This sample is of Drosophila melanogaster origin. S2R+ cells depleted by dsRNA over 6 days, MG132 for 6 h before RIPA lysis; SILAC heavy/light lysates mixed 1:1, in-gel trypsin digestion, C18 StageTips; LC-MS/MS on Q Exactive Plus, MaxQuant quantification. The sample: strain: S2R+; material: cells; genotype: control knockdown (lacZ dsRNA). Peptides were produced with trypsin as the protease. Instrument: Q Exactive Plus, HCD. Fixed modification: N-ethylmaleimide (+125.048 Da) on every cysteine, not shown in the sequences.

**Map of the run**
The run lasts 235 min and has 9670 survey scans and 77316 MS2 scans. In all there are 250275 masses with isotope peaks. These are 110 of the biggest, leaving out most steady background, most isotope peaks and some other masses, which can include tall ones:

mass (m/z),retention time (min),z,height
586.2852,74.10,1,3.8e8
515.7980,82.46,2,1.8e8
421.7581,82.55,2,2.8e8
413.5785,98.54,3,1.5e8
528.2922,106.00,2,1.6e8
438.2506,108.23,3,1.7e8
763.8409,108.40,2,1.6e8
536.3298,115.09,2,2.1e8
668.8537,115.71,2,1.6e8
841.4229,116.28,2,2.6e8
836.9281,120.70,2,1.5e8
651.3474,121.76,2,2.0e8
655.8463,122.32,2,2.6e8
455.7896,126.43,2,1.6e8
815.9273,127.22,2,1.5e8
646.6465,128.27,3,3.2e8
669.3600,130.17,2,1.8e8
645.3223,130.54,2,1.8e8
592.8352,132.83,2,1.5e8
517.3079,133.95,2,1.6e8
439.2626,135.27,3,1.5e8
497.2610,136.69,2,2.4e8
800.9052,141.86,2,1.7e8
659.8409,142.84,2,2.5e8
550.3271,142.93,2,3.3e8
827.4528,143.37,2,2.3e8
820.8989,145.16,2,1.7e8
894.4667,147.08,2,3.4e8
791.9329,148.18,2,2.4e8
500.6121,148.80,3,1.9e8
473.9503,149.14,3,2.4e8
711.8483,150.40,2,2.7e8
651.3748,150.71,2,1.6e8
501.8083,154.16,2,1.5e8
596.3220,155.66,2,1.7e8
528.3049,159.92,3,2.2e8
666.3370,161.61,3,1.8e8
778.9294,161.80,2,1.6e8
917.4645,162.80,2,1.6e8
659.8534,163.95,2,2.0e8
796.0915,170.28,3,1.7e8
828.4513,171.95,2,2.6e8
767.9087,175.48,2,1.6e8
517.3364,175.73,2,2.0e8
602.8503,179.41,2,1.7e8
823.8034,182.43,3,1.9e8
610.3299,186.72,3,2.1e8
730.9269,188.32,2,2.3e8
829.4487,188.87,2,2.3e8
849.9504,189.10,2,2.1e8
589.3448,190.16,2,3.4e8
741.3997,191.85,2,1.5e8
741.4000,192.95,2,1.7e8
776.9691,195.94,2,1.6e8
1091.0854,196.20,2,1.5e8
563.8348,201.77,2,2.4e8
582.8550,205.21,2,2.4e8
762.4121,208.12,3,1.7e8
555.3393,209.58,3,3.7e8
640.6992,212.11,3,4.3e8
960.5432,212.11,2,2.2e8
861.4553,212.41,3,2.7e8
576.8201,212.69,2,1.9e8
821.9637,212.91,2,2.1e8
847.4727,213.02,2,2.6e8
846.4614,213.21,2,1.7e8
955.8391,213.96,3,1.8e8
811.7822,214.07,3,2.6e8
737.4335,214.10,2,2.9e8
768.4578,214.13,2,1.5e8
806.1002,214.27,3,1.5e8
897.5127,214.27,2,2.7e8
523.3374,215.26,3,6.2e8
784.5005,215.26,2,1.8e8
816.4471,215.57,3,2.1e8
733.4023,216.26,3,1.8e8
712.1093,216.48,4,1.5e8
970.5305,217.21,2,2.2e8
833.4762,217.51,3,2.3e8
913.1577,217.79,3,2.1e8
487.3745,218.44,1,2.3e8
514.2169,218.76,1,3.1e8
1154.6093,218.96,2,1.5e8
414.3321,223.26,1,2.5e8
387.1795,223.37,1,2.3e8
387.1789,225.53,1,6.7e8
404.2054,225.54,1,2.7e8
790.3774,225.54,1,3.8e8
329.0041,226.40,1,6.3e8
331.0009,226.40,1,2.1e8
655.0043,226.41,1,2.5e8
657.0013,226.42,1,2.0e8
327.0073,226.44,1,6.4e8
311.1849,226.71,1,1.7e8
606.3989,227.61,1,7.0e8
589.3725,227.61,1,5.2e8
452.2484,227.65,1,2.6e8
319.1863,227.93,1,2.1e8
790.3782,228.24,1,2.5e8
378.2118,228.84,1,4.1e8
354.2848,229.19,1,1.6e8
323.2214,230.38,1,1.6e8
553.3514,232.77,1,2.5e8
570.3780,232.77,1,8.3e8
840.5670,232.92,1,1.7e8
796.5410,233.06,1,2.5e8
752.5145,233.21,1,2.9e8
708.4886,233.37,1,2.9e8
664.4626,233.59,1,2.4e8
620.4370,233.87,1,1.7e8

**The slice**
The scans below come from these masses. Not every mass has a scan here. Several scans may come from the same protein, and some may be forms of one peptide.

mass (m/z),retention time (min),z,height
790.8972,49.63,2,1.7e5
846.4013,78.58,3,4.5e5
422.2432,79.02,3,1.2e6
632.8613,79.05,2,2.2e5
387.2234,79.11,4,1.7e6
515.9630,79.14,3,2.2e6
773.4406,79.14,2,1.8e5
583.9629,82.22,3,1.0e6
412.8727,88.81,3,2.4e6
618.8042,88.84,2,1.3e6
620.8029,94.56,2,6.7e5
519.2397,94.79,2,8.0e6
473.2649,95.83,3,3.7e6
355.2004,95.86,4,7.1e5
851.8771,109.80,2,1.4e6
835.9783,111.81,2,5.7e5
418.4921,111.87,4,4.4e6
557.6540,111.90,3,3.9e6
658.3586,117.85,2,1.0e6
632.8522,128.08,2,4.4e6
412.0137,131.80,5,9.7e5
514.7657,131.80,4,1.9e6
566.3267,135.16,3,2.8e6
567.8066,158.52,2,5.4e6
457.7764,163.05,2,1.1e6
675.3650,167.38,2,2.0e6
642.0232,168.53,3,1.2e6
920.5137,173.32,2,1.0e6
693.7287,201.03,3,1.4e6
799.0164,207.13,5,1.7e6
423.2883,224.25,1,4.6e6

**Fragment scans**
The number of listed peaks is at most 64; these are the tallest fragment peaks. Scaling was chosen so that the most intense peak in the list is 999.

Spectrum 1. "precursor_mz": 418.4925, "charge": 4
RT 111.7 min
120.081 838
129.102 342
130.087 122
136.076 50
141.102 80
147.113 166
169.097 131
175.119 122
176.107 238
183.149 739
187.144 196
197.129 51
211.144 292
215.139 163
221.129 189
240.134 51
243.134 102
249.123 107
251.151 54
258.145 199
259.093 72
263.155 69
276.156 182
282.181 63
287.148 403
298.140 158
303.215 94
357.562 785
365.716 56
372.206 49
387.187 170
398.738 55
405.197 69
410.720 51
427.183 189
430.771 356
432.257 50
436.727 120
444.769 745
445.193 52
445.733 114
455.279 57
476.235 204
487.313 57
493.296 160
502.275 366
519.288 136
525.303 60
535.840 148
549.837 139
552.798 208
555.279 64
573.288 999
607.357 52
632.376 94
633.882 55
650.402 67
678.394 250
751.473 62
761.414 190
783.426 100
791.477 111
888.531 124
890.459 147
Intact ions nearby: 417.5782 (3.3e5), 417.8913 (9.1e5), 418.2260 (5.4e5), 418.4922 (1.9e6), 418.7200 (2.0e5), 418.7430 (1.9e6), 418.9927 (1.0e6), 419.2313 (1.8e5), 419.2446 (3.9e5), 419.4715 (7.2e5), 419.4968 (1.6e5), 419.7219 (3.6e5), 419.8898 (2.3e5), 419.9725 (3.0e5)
Interpretation: PLAKDLLHPLPAEEK (prob. 0.99)
Protein: 40S ribosomal protein S27 (RpS27, Q9VBU9)
Fragment ions: y1+ = 147.113, y2+ = 276.156, y3+ = 405.197, y4+ = 476.235, y5+ = 573.288, y5++ = 287.148, y7+ = 783.426, b2+ = 211.144, b3+ = 282.181, b5+ = 525.303, b5++ = 263.155, b7+ = 751.473, b8+ = 888.531, b8++ = 444.769, b9++ = 493.296, b10++ = 549.837, b12++ = 633.882, y1-H2O+ = 129.102, y1-NH3+ = 130.087, y2-H2O+ = 258.145, y3-H2O+ = 387.187, y5-H2O+ = 555.279, b4-NH3++ = 197.129, a2+ = 183.149, int PA-CO = 141.102, int PA = 169.097, int LH = 251.151, int EE = 259.093, int PAE = 298.140, int PAEE = 427.183

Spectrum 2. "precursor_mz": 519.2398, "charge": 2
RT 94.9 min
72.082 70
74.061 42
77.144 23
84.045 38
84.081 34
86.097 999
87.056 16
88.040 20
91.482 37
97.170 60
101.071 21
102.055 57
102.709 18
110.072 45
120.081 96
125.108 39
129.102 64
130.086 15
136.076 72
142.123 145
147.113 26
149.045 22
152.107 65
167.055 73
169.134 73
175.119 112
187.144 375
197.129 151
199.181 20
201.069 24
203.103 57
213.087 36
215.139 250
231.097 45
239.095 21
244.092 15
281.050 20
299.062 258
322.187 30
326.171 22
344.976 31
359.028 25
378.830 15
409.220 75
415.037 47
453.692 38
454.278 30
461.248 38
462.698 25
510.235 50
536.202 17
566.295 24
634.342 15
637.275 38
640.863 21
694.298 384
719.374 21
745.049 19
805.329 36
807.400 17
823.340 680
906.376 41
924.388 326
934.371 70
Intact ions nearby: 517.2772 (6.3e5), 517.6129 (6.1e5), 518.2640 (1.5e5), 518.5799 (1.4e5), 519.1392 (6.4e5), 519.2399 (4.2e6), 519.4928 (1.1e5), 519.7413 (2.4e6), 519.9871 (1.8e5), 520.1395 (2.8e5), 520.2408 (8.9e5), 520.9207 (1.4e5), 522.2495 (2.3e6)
Interpretation: LTEGCSFR (prob. 0.99)
Protein: 40S ribosomal protein S27 (RpS27, Q9VBU9)
Fragment ions: y1+ = 175.119, y2+ = 322.187, y3+ = 409.220, y4+ = 637.275, y5+ = 694.298, y6+ = 823.340, y7+ = 924.388, y7++ = 462.698, b2+ = 215.139, y6-H2O+ = 805.329, y7-H2O+ = 906.376, y7-H2O++ = 453.692, b2-H2O+ = 197.129, b3-H2O+ = 326.171, a2+ = 187.144, parent-H2O++ = 510.235, int TE-CO = 203.103, int TE-H2O = 213.087, int TE = 231.097, T immonium = 74.061, E-H2O immonium = 84.045, L/I immonium = 86.097, E immonium = 102.055, F immonium = 120.081

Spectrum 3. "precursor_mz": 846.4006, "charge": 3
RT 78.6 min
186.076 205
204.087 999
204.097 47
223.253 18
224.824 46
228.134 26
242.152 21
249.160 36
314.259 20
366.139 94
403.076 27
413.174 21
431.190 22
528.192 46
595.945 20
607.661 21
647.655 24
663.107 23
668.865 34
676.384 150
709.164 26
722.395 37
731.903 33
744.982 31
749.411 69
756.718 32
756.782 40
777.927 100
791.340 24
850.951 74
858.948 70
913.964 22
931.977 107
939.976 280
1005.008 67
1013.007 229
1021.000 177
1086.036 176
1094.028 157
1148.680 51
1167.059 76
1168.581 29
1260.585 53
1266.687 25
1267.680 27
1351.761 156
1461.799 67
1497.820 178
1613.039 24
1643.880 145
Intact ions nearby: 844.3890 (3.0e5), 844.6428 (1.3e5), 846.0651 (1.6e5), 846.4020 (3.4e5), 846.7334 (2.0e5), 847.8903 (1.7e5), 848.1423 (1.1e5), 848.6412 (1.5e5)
Interpretation: unknown

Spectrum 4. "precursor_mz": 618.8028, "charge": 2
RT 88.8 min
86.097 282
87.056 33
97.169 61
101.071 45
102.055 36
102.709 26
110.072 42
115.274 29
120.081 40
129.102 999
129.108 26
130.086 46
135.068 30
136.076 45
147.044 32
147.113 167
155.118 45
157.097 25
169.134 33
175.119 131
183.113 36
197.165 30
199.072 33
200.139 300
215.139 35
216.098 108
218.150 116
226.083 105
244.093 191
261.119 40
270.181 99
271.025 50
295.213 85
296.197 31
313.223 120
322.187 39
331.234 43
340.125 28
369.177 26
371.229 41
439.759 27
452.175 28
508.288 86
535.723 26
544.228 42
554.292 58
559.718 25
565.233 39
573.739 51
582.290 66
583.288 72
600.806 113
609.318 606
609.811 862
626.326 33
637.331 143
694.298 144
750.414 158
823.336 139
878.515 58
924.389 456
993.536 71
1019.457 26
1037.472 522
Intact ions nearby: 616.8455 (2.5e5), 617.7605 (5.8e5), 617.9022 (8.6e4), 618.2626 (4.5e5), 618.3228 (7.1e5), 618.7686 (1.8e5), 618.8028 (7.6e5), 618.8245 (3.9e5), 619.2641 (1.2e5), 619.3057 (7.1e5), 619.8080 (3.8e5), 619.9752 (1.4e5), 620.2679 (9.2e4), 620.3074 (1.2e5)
Against scan 2, the neutral mass is about 199.13 Da heavier. Shared peaks include scan 2's y1+, y2+, y5+, y6+ and y7+.
Interpretation: AKLTEGCSFR (prob. 0.99)
Protein: 40S ribosomal protein S27 (RpS27, Q9VBU9)
Fragment ions: y1+ = 175.119, y2+ = 322.187, y5+ = 694.298, y6+ = 823.336, y7+ = 924.389, y8+ = 1037.472, y9++ = 583.288, b2+ = 200.139, b3+ = 313.223, y8-H2O+ = 1019.457, b2-NH3+ = 183.113, b3-H2O+ = 295.213, b3-NH3+ = 296.197, int LT = 215.139, L/I immonium = 86.097, E immonium = 102.055, F immonium = 120.081
Probably co-isolated: QNDKLESVFR (2+, m/z 618.32): y4+ = 508.288, y5+ = 637.331, y6+ = 750.414, y7+ = 878.515, y8+ = 993.536

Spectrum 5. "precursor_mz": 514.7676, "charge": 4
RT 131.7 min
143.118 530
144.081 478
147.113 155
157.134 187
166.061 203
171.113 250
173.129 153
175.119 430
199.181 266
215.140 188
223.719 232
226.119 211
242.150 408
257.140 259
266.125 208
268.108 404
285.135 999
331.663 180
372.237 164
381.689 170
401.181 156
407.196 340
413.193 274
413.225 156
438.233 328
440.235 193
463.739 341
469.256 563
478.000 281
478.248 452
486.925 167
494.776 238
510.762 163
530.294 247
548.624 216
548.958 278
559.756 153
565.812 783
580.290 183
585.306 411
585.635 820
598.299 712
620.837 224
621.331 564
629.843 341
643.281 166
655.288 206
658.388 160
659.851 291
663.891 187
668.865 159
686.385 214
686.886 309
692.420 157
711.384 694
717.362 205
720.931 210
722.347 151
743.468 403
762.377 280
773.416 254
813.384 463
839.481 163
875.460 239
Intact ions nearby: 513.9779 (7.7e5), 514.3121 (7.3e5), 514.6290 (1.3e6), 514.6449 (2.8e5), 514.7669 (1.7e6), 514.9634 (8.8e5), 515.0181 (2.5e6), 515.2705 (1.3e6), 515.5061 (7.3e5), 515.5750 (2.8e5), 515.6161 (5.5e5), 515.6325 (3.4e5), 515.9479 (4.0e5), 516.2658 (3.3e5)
Interpretation: FHQPLDHENVKLEFFR (prob. 0.99)
Protein: PHD finger protein 12 (PF1, Q9W410)
Fragment ions: y1+ = 175.119, y3+ = 469.256, y4+ = 598.299, y5+ = 711.384, y6+ = 839.481, y10++ = 659.851, y10+++ = 440.235, y11++ = 717.362, y13+++ = 548.624, y15++++ = 478.000, b2+ = 285.135, b3+ = 413.193, b9++ = 559.756, b12+++ = 486.925, y4-H2O+ = 580.290, a2+ = 257.140, y15++++ M+1 = 478.248, y13+++ M+1 = 548.958

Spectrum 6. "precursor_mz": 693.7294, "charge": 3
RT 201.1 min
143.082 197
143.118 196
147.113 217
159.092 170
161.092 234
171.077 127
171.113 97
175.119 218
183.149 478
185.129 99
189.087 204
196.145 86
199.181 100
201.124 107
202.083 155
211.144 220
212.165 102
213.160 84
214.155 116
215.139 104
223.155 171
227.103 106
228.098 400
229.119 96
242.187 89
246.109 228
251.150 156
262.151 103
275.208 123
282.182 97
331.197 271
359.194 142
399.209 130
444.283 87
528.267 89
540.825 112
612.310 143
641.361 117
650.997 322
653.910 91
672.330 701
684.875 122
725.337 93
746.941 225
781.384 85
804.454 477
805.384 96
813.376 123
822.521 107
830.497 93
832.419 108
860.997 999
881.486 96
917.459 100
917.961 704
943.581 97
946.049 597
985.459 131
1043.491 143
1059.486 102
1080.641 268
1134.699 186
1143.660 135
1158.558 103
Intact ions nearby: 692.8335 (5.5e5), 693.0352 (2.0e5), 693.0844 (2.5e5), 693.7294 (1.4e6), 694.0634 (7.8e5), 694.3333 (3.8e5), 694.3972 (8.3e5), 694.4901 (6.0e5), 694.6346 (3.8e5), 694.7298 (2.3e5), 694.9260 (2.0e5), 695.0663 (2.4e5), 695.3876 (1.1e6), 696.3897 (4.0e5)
Interpretation: STGIIDADLLHLDVDIIKK (prob. 0.99)
Protein: PHD finger protein 12 (PF1, Q9W410)
Fragment ions: y1+ = 147.113, y2+ = 275.208, y7+ = 830.497, y8+ = 943.581, y9+ = 1080.641, y9++ = 540.825, y11++ = 653.910, y13++ = 746.941, y14++ = 804.454, y15++ = 860.997, y17++ = 946.049, b2+ = 189.087, b3+ = 246.109, b4+ = 359.194, b2-H2O+ = 171.077, b3-H2O+ = 228.098, a2+ = 161.092, a4+ = 331.197

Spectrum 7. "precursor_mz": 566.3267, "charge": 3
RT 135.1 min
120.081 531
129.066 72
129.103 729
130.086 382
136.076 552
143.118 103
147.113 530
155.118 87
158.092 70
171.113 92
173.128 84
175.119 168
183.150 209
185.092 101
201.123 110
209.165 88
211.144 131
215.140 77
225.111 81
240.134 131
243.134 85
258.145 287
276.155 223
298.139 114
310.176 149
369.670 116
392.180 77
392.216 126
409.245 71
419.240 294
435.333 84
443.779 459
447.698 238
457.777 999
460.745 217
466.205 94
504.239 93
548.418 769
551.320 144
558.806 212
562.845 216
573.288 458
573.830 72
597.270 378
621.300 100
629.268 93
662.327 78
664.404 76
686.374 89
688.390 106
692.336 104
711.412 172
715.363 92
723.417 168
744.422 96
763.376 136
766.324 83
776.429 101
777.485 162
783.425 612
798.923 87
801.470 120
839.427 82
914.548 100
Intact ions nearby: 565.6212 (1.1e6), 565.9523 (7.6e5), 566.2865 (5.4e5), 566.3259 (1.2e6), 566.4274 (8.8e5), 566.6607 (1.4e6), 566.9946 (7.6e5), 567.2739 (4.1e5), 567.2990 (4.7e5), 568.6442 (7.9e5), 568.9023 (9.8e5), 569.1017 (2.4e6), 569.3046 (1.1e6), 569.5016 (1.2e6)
Interpretation: unassigned

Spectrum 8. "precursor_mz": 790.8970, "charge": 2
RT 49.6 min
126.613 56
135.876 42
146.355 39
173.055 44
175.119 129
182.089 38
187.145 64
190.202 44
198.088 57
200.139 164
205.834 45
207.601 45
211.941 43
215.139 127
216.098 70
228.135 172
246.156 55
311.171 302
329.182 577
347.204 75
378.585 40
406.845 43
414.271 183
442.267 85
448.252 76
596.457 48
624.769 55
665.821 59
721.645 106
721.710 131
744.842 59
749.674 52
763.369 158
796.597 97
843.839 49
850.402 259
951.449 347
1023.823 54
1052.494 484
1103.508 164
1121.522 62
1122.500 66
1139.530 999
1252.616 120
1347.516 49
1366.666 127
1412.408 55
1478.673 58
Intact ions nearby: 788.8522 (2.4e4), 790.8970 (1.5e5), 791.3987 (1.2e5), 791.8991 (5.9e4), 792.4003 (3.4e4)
Interpretation: ITNLSTTSNNSTTAR (prob. 0.99)
Protein: DNA repair protein Rev1 (Rev1, Q9W0P2)
Fragment ions: y1+ = 175.119, y2+ = 246.156, y3+ = 347.204, y4+ = 448.252, y7+ = 763.369, y8+ = 850.402, y9+ = 951.449, y10+ = 1052.494, y11+ = 1139.530, y12+ = 1252.616, y13+ = 1366.666, b2+ = 215.139, b3+ = 329.182, b4+ = 442.267, y11-H2O+ = 1121.522, y11-NH3+ = 1122.500, b3-H2O+ = 311.171, a2+ = 187.145, a4+ = 414.271, int TN-H2O = 198.088, int NL-CO = 200.139, int TN = 216.098, int NL = 228.135

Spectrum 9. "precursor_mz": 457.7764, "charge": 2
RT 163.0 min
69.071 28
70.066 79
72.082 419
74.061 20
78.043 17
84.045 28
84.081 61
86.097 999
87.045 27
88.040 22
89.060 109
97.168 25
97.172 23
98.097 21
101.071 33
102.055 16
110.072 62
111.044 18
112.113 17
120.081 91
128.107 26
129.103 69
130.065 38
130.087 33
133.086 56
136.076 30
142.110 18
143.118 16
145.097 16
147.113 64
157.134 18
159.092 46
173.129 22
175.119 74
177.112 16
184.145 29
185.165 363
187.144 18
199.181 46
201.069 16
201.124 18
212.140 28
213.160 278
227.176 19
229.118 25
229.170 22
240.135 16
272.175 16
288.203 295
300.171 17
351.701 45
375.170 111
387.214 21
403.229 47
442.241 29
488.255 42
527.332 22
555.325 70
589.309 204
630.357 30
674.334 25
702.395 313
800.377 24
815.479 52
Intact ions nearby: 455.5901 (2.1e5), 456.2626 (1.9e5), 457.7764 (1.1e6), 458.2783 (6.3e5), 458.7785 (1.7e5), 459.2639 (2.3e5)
Interpretation: VLIWDLR (prob. 0.99)
Protein: Mitotic checkpoint control protein (Bub3, O76523)
Fragment ions: y1+ = 175.119, y2+ = 288.203, y3+ = 403.229, y4+ = 589.309, y5+ = 702.395, y5++ = 351.701, y6+ = 815.479, b2+ = 213.160, a2+ = 185.165, int LI-CO = 199.181, int DL-CO = 201.124, int LI = 227.176, int DL = 229.118, int IW-CO = 272.175, int IW = 300.171, V immonium = 72.082, L/I immonium = 86.097, D immonium = 88.040, W immonium = 159.092

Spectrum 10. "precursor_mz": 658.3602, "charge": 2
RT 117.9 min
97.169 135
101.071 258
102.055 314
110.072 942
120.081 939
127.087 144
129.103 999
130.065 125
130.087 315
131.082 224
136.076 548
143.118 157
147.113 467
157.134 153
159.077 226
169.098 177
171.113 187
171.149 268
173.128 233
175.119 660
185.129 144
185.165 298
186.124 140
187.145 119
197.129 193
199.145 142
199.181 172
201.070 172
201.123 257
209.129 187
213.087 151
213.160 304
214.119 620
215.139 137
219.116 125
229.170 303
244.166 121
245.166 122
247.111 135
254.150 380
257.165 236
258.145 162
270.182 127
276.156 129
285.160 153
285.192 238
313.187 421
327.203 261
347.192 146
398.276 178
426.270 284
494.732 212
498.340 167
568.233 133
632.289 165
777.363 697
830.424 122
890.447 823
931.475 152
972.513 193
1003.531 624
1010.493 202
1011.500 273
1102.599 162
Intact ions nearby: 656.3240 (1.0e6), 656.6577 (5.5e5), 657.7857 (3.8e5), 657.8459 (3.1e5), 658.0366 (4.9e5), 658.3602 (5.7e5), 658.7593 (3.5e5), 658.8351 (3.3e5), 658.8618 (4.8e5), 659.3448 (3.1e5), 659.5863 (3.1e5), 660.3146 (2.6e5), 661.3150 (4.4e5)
Interpretation: GGVVLISDEVAEK (prob. 0.99)
Protein: Death resistor Adh domain containing target, isoform C (Drat, Q961L4)
Fragment ions: y1+ = 147.113, y2+ = 276.156, y3+ = 347.192, y7+ = 777.363, y8+ = 890.447, y9+ = 1003.531, y10+ = 1102.599, b3+ = 214.119, b4+ = 313.187, b5+ = 426.270, y1-H2O+ = 129.103, y1-NH3+ = 130.087, y2-H2O+ = 258.145, a3+ = 186.124, a4+ = 285.192, a5+ = 398.276, E immonium = 102.055

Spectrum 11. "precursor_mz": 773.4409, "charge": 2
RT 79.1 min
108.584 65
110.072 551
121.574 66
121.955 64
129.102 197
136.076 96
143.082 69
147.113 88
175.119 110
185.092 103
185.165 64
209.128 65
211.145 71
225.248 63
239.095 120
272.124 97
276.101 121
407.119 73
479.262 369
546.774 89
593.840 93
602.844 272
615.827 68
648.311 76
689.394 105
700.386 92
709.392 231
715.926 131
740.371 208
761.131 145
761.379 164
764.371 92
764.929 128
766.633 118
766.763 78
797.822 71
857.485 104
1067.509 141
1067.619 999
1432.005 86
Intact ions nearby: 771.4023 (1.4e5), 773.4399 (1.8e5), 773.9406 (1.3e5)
Interpretation: DLLHPLPAEEKRK (prob. 0.99)
Protein: 40S ribosomal protein S27 (RpS27, Q9VBU9)
Fragment ions: y1+ = 147.113, y9+ = 1067.619, y10++ = 602.844, y12++ = 715.926, b4+ = 479.262, b6+ = 689.394, b8+ = 857.485, b12++ = 700.386, y1-H2O+ = 129.102, y10-H2O++ = 593.840, parent-NH3++ = 764.929, int PL = 211.145, H immonium = 110.072

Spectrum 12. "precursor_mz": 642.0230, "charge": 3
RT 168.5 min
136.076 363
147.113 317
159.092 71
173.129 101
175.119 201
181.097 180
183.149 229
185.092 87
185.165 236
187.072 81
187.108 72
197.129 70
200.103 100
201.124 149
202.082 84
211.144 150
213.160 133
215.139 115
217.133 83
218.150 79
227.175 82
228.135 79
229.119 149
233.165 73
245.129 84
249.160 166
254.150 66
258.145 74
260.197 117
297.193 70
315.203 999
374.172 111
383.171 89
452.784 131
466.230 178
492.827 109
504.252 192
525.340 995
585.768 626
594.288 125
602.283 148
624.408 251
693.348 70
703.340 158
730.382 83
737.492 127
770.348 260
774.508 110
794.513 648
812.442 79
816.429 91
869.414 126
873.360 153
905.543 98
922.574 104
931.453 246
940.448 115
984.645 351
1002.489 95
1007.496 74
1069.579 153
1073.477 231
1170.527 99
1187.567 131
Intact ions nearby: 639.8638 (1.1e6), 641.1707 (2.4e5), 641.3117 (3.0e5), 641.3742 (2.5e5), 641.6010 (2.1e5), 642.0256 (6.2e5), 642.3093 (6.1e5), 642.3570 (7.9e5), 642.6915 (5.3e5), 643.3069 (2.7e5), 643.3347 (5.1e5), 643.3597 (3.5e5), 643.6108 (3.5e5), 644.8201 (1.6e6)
Interpretation: NSKPFELDAQGLVPLPAK (prob. 0.99)
Protein: PHD finger protein 12 (PF1, Q9W410)
Fragment ions: y1+ = 147.113, y2+ = 218.150, y3+ = 315.203, y5+ = 525.340, y6+ = 624.408, y7+ = 737.492, y8+ = 794.513, y9+ = 922.574, b2+ = 202.082, b6+ = 703.340, b7+ = 816.429, b8+ = 931.453, b8++ = 466.230, b9+ = 1002.489, b11+ = 1187.567, b11++ = 594.288, y2-NH3+ = 201.124, y3-H2O+ = 297.193, y9-NH3+ = 905.543, int PL-CO = 183.149, int LV-CO = 185.165, int DA = 187.072, int VP = 197.129, int AQ = 200.103, int PL = 211.144, int LV = 213.160, int PF-CO = 217.133, int LD = 229.119, int PF = 245.129, int PFE = 374.172, int PFELD = 602.283

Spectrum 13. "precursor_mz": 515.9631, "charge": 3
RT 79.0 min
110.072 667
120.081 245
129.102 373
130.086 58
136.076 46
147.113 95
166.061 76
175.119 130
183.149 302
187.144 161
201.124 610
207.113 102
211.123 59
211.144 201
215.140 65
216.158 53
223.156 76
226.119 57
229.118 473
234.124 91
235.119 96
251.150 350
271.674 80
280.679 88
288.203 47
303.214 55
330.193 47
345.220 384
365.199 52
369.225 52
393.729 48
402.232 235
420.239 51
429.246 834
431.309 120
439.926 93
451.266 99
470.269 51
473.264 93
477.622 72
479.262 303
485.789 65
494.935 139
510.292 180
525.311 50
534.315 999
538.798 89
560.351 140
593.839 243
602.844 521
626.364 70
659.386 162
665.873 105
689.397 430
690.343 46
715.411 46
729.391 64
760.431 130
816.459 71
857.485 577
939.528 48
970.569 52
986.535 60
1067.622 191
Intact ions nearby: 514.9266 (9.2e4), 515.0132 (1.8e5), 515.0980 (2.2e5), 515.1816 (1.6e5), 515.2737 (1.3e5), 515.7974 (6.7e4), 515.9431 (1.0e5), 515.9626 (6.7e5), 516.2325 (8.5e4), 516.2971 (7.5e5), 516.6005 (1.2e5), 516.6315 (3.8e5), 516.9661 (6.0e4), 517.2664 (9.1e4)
The same neutral mass as scan 11, at another charge and at about the same time. Recurring here: that scan's b4+, b6+, b8+, y1+, y9+ and y10++.
Interpretation: DLLHPLPAEEKRK (prob. 0.99)
Protein: 40S ribosomal protein S27 (RpS27, Q9VBU9)
Fragment ions: y1+ = 147.113, y2+ = 303.214, y3+ = 431.309, y3++ = 216.158, y4+ = 560.351, y4++ = 280.679, y6+ = 760.431, y8+ = 970.569, y8++ = 485.789, y9+ = 1067.622, y9++ = 534.315, y10++ = 602.844, y10+++ = 402.232, y11++ = 659.386, y11+++ = 439.926, y12+++ = 477.622, b2+ = 229.118, b4+ = 479.262, b6+ = 689.397, b7++ = 393.729, b8+ = 857.485, b8++ = 429.246, b9+ = 986.535, y1-H2O+ = 129.102, y1-NH3+ = 130.086, y4-H2O++ = 271.674, y9-H2O++ = 525.311, y10-H2O++ = 593.839, b8-H2O++ = 420.239, a2+ = 201.124, a4+ = 451.266, parent-NH3+++ = 510.292, int PL-CO = 183.149, int PL = 211.144, int LH-CO = 223.156, int HP = 235.119, int LH = 251.150, H immonium = 110.072

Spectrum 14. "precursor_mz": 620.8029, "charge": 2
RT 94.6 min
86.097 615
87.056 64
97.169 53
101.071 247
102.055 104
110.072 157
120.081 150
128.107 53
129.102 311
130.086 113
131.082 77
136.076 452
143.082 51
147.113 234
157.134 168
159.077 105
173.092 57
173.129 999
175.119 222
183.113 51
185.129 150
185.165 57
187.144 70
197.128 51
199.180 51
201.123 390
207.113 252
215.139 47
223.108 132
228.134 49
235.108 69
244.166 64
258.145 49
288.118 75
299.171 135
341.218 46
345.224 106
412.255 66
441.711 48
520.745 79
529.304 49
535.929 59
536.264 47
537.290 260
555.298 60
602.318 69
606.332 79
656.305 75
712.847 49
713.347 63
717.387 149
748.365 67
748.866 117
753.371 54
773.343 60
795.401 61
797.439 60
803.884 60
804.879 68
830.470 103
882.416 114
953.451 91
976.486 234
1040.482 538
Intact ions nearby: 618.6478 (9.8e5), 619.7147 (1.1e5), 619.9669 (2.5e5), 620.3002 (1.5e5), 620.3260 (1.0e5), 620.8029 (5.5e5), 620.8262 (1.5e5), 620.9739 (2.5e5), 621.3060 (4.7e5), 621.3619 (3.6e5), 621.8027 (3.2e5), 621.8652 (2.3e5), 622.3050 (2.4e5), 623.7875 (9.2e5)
Interpretation: TVSAEM(ox)NFGIR (prob. 0.99)
Protein: DNA repair protein Rev1 (Rev1, Q9W0P2)
Fragment ions: y1+ = 175.119, y3+ = 345.224, y5+ = 606.332, y6+ = 753.371, y7+ = 882.416, y7++ = 441.711, y8+ = 953.451, y9+ = 1040.482, y9++ = 520.745, b2+ = 201.123, y9-CH4SO+ = 976.486, b2-H2O+ = 183.113, a2+ = 173.129, int VSA = 258.145, int SAE = 288.118, L/I immonium = 86.097, N immonium = 87.056, E immonium = 102.055, F immonium = 120.081
Probably co-isolated: AINLIVEEGRK (2+, m/z 621.36): y1+ = 147.113, b2+ = 185.129, b3+ = 299.171, b4+ = 412.255, y6+ = 717.387, y7+ = 830.470

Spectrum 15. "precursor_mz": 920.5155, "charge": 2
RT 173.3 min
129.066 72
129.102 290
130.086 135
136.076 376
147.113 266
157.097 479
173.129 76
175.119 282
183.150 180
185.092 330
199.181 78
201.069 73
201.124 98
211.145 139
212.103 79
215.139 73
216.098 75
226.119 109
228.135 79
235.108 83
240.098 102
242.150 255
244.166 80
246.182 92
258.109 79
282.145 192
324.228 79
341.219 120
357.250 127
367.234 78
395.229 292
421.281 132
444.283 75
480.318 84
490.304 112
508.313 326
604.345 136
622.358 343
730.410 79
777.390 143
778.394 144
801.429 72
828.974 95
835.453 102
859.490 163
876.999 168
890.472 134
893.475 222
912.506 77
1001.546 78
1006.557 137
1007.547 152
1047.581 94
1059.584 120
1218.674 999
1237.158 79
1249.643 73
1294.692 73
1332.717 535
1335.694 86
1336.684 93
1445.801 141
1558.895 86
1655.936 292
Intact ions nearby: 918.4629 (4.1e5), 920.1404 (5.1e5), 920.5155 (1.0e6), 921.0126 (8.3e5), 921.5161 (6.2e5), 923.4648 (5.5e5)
Interpretation: SPPLLNPYVTTNVSPLK (prob. 0.99)
Protein: DNA repair protein Rev1 (Rev1, Q9W0P2)
Fragment ions: y1+ = 147.113, y3+ = 357.250, y4+ = 444.283, y8+ = 859.490, y11+ = 1218.674, y12+ = 1332.717, y13+ = 1445.801, y14+ = 1558.895, y15+ = 1655.936, y16++ = 876.999, b2+ = 185.092, b3+ = 282.145, b4+ = 395.229, b5+ = 508.313, b6+ = 622.358, y1-H2O+ = 129.102, y1-NH3+ = 130.086, b5-H2O+ = 490.304, b6-H2O+ = 604.345, a2+ = 157.097, a4+ = 367.234, a5+ = 480.318, int VT-CO = 173.129, int PL-CO = 183.150, int VT = 201.124, int PL = 211.145, int NP = 212.103, int TN = 216.098, int LN = 228.135, int PLL = 324.228, int LLN = 341.219, int PPLL = 421.281, Y immonium = 136.076

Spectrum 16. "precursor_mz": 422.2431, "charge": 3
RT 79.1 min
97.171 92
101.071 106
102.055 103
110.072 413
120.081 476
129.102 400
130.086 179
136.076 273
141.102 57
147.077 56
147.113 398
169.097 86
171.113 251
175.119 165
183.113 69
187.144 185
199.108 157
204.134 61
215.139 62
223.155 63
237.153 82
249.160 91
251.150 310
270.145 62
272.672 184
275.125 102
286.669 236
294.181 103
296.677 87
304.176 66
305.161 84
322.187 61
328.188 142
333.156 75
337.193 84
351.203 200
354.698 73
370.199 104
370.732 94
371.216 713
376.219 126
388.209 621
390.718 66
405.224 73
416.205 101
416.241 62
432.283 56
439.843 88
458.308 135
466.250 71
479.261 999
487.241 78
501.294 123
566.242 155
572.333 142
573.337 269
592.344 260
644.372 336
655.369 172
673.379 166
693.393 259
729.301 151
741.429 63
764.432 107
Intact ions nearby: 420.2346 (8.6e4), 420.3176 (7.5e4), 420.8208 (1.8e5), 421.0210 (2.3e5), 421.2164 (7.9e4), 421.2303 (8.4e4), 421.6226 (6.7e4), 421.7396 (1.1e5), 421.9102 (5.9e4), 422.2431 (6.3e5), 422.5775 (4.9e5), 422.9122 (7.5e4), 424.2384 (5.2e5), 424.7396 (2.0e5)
Interpretation: LHHIATLGAGFK (prob. 0.99)
Protein: DNA repair protein Rev1 (Rev1, Q9W0P2)
Fragment ions: y1+ = 147.113, y2+ = 294.181, y3+ = 351.203, y5+ = 479.261, y6+ = 592.344, y6++ = 296.677, y7+ = 693.393, y8+ = 764.432, b2+ = 251.150, b3+ = 388.209, b4+ = 501.294, b5+ = 572.333, b5++ = 286.669, b6+ = 673.379, b6++ = 337.193, y1-H2O+ = 129.102, y1-NH3+ = 130.086, b3-H2O+ = 370.199, b6-H2O+ = 655.369, b6-H2O++ = 328.188, a2+ = 223.155, parent-H2O+++ = 416.241, int LG = 171.113, int TL-CO = 187.144, int TL = 215.139, int HH = 275.125, int HIA = 322.187, int GAGF = 333.156, H immonium = 110.072, F immonium = 120.081

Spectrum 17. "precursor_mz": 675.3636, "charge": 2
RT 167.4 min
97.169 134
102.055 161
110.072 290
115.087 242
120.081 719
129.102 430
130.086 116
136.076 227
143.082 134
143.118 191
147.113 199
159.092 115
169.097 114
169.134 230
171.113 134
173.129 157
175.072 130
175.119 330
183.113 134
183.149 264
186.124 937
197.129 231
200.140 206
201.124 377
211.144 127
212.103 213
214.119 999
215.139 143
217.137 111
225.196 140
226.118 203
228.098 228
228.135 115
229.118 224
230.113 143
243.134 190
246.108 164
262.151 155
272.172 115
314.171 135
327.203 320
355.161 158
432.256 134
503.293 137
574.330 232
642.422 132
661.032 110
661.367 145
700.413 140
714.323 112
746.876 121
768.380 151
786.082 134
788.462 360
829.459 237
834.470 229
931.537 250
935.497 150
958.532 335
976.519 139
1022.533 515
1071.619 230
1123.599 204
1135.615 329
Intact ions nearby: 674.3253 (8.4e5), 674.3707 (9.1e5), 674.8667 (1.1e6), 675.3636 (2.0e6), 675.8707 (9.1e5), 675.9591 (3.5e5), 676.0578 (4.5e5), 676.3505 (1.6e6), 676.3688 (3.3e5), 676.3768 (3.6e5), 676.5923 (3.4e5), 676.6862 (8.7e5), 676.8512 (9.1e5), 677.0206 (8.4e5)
Interpretation: NVLSM(ox)LTAAAVSR picked at isotope +1 (prob. 0.90)
Protein: DNA repair protein Rev1 (Rev1, Q9W0P2)
Fragment ions: y1+ = 175.119, y2+ = 262.151, y4+ = 432.256, y5+ = 503.293, y6+ = 574.330, y8+ = 788.462, y9+ = 935.497, y10+ = 1022.533, y11+ = 1135.615, b2+ = 214.119, b3+ = 327.203, y10-CH4SO+ = 958.532, y11-CH4SO+ = 1071.619, a2+ = 186.124

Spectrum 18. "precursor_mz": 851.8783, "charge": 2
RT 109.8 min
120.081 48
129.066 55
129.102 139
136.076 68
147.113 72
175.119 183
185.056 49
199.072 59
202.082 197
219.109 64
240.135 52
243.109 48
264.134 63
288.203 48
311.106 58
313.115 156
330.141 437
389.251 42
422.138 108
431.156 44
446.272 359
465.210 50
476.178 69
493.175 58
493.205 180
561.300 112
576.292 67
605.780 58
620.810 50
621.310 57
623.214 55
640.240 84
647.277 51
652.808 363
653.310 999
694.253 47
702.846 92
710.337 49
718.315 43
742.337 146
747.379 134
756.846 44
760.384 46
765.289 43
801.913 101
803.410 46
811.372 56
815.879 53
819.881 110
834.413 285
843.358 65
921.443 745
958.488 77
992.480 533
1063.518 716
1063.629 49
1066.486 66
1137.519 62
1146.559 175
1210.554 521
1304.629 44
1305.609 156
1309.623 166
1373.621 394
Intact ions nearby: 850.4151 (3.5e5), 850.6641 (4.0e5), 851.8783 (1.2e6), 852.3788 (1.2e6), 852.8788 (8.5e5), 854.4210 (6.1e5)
Interpretation: SNQYM(ox)AASSWDGTLR (prob. 0.99)
Protein: Mitotic checkpoint control protein (Bub3, O76523)
Fragment ions: y1+ = 175.119, y2+ = 288.203, y3+ = 389.251, y4+ = 446.272, y5+ = 561.300, y6+ = 747.379, y7+ = 834.413, y8+ = 921.443, y9+ = 992.480, y10+ = 1063.518, y11+ = 1210.554, y11++ = 605.780, y12+ = 1373.621, b2+ = 202.082, b3+ = 330.141, b4+ = 493.205, b5+ = 640.240, y11-CH4SO+ = 1146.559, y12-CH4SO+ = 1309.623, y13-H2O++ = 742.337, b2-NH3+ = 185.056, b3-NH3+ = 313.115, b4-NH3+ = 476.178, b5-NH3+ = 623.214, b6-CH4SO+ = 647.277, b6-NH3+ = 694.253, b7-CH4SO+ = 718.315, b7-NH3+ = 765.289, a4+ = 465.210, parent-CH4SO++ = 819.881, parent-NH3++ = 843.358, int NQ = 243.109, int YM(ox) = 311.106, Y immonium = 136.076

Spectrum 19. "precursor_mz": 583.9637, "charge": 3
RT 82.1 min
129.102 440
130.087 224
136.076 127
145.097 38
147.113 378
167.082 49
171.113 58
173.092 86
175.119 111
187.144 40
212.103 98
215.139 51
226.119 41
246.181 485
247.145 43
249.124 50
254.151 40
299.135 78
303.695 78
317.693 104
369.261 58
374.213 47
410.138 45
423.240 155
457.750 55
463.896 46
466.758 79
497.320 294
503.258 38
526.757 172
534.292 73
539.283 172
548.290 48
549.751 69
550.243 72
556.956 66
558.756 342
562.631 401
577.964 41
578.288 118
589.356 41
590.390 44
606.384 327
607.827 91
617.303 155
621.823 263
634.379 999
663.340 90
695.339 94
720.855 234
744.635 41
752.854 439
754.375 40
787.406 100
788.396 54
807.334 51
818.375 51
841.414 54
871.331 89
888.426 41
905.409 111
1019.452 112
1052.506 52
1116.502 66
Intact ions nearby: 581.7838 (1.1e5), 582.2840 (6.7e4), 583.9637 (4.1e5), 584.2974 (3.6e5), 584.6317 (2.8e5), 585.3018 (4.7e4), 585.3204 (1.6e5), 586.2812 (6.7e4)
Interpretation: RLVQHPNSYFM(ox)DVK (prob. 0.99)
Protein: 40S ribosomal protein S27 (RpS27, Q9VBU9)
Fragment ions: y1+ = 147.113, y2+ = 246.181, y6+ = 818.375, y7+ = 905.409, y8+ = 1019.452, y9+ = 1116.502, y9++ = 558.756, b3+ = 369.261, b4+ = 497.320, b5+ = 634.379, b5++ = 317.693, b7++ = 423.240, b8++ = 466.758, b9++ = 548.290, b10++ = 621.823, b11++ = 695.339, b12++ = 752.854, y1-H2O+ = 129.102, y1-NH3+ = 130.087, y6-CH4SO+ = 754.375, y7-CH4SO+ = 841.414, y9-CH4SO+ = 1052.506, y9-CH4SO++ = 526.757, y9-H2O++ = 549.751, y9-NH3++ = 550.243, b8-H2O++ = 457.750, b9-H2O++ = 539.283, a5+ = 606.384, parent-CH4SO+++ = 562.631, parent-H2O+++ = 577.964, parent-NH3+++ = 578.288, int PN = 212.103, int PNS = 299.135, int FM(ox)D = 410.138, Y immonium = 136.076

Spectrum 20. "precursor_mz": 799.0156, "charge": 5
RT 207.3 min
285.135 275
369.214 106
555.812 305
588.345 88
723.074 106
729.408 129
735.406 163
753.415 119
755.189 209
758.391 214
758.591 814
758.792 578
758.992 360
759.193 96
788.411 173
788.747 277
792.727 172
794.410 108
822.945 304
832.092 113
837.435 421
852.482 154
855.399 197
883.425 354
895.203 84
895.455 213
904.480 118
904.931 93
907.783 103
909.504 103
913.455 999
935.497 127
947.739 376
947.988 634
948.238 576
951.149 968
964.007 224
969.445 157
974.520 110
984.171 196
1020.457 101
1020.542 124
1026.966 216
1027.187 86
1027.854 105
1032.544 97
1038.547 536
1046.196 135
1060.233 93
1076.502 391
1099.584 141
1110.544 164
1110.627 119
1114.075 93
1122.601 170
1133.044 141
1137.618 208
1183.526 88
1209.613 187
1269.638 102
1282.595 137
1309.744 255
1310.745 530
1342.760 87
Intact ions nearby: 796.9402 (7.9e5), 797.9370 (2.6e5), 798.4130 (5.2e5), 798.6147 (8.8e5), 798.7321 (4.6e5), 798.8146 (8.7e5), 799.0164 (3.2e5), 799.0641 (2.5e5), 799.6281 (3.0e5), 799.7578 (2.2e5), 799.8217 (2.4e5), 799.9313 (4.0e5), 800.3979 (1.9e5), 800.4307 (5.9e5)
Interpretation: no peptide assigned

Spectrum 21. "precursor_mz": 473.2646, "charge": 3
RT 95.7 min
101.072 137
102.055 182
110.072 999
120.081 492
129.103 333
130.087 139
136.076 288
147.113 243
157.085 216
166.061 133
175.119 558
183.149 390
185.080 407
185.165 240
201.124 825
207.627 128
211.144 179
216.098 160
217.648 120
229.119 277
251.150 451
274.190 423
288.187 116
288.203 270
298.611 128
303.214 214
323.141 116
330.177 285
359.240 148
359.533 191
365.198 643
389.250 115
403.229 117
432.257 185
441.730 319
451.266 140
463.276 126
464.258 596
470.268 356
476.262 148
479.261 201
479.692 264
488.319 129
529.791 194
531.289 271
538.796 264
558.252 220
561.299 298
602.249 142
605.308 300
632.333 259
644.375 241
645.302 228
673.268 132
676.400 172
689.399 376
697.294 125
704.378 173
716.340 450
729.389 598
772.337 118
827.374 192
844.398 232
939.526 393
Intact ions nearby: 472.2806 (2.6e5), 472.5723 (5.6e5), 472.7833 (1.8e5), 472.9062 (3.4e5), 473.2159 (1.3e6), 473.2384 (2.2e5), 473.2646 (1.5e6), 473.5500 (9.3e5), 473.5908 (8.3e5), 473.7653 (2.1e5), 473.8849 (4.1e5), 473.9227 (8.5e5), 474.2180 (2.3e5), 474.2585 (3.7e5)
Compared with scan 11, the neutral mass is about 128.10 Da lighter. Shared peaks include scan 11's b4+ and b6+. Shifted by that mass, divided by the ion's charge: that scan's y9+ to 939.526 (y8+ here), y10++ to 538.796 (y9++ here).
Interpretation: DLLHPLPAEEKR (prob. 0.99)
Protein: 40S ribosomal protein S27 (RpS27, Q9VBU9)
Fragment ions: y1+ = 175.119, y2+ = 303.214, y3+ = 432.257, y4+ = 561.299, y5+ = 632.333, y6+ = 729.389, y6++ = 365.198, y8+ = 939.526, y8++ = 470.268, y9++ = 538.796, y9+++ = 359.533, b2+ = 229.119, b4+ = 479.261, b6+ = 689.399, y3-H2O++ = 207.627, y9-H2O++ = 529.791, a2+ = 201.124, a4+ = 451.266, E immonium = 102.055, H immonium = 110.072

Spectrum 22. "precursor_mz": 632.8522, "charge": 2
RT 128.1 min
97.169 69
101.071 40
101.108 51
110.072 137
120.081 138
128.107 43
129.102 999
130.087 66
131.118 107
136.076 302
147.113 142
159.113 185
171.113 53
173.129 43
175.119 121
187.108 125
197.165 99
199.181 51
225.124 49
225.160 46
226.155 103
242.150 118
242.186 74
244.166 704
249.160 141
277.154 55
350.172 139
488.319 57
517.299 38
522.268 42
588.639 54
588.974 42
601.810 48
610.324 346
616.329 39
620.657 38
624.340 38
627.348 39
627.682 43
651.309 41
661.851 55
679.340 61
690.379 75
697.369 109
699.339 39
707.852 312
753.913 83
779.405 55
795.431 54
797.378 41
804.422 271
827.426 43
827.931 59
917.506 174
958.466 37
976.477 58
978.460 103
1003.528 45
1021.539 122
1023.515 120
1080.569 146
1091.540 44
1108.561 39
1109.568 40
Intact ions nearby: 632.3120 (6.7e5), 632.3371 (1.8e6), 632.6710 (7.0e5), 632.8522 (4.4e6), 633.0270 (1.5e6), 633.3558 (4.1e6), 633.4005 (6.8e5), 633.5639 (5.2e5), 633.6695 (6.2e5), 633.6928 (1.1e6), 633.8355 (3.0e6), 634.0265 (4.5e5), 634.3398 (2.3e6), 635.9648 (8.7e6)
Interpretation: no reliable match

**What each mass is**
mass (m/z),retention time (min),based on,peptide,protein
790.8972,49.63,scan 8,ITNLSTTSNNSTTAR,Rev1
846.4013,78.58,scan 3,unlabelled,-
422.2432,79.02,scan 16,LHHIATLGAGFK,Rev1
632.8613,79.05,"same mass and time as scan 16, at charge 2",LHHIATLGAGFK,Rev1
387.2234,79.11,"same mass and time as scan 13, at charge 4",DLLHPLPAEEKRK,RpS27
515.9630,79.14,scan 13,DLLHPLPAEEKRK,RpS27
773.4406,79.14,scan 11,DLLHPLPAEEKRK,RpS27
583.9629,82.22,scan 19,RLVQHPNSYFM(ox)DVK,RpS27
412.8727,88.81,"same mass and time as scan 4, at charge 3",AKLTEGCSFR,RpS27
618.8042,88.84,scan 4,AKLTEGCSFR,RpS27
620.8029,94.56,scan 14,TVSAEM(ox)NFGIR,Rev1
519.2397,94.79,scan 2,LTEGCSFR,RpS27
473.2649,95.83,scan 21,DLLHPLPAEEKR,RpS27
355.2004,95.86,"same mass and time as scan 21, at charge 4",DLLHPLPAEEKR,RpS27
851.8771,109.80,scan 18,SNQYM(ox)AASSWDGTLR,Bub3
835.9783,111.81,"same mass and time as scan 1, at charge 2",PLAKDLLHPLPAEEK,RpS27
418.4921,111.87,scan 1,PLAKDLLHPLPAEEK,RpS27
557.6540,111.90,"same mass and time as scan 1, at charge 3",PLAKDLLHPLPAEEK,RpS27
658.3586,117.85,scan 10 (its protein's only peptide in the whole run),GGVVLISDEVAEK,Drat (rests on one peptide)
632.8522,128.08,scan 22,unlabelled,-
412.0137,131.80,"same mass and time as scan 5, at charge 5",FHQPLDHENVKLEFFR,PF1
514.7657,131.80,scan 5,FHQPLDHENVKLEFFR,PF1
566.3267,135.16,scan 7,unlabelled,-
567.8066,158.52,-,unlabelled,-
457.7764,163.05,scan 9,VLIWDLR,Bub3
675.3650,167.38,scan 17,NVLSM(ox)LTAAAVSR picked at isotope +1,Rev1
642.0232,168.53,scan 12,NSKPFELDAQGLVPLPAK,PF1
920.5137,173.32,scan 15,SPPLLNPYVTTNVSPLK,Rev1
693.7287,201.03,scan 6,STGIIDADLLHLDVDIIKK,PF1
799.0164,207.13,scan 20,unlabelled,-
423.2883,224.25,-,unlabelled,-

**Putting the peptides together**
- Scans 1, 2, 4, 11, 13, 19 and 21: 6 peptides of 40S ribosomal protein S27 (RpS27, Q9VBU9). These scans cover residues 2-18, 23-36 and 71-80 of its 84 residues.
- Scans 5, 6 and 12: 3 peptides of PHD finger protein 12 (PF1, Q9W410). These scans cover residues 240-257, 328-343 and 515-533 of its 878 residues.
- Scans 8, 14, 15, 16 and 17: 5 peptides of DNA repair protein Rev1 (Rev1, Q9W0P2). These scans cover residues 197-211, 228-239, 563-573, 736-748 and 816-832 of its 995 residues.
- Scans 9 and 18: 2 peptides of Mitotic checkpoint control protein (Bub3, O76523). These scans cover residues 25-39 and 159-165 of its 327 residues.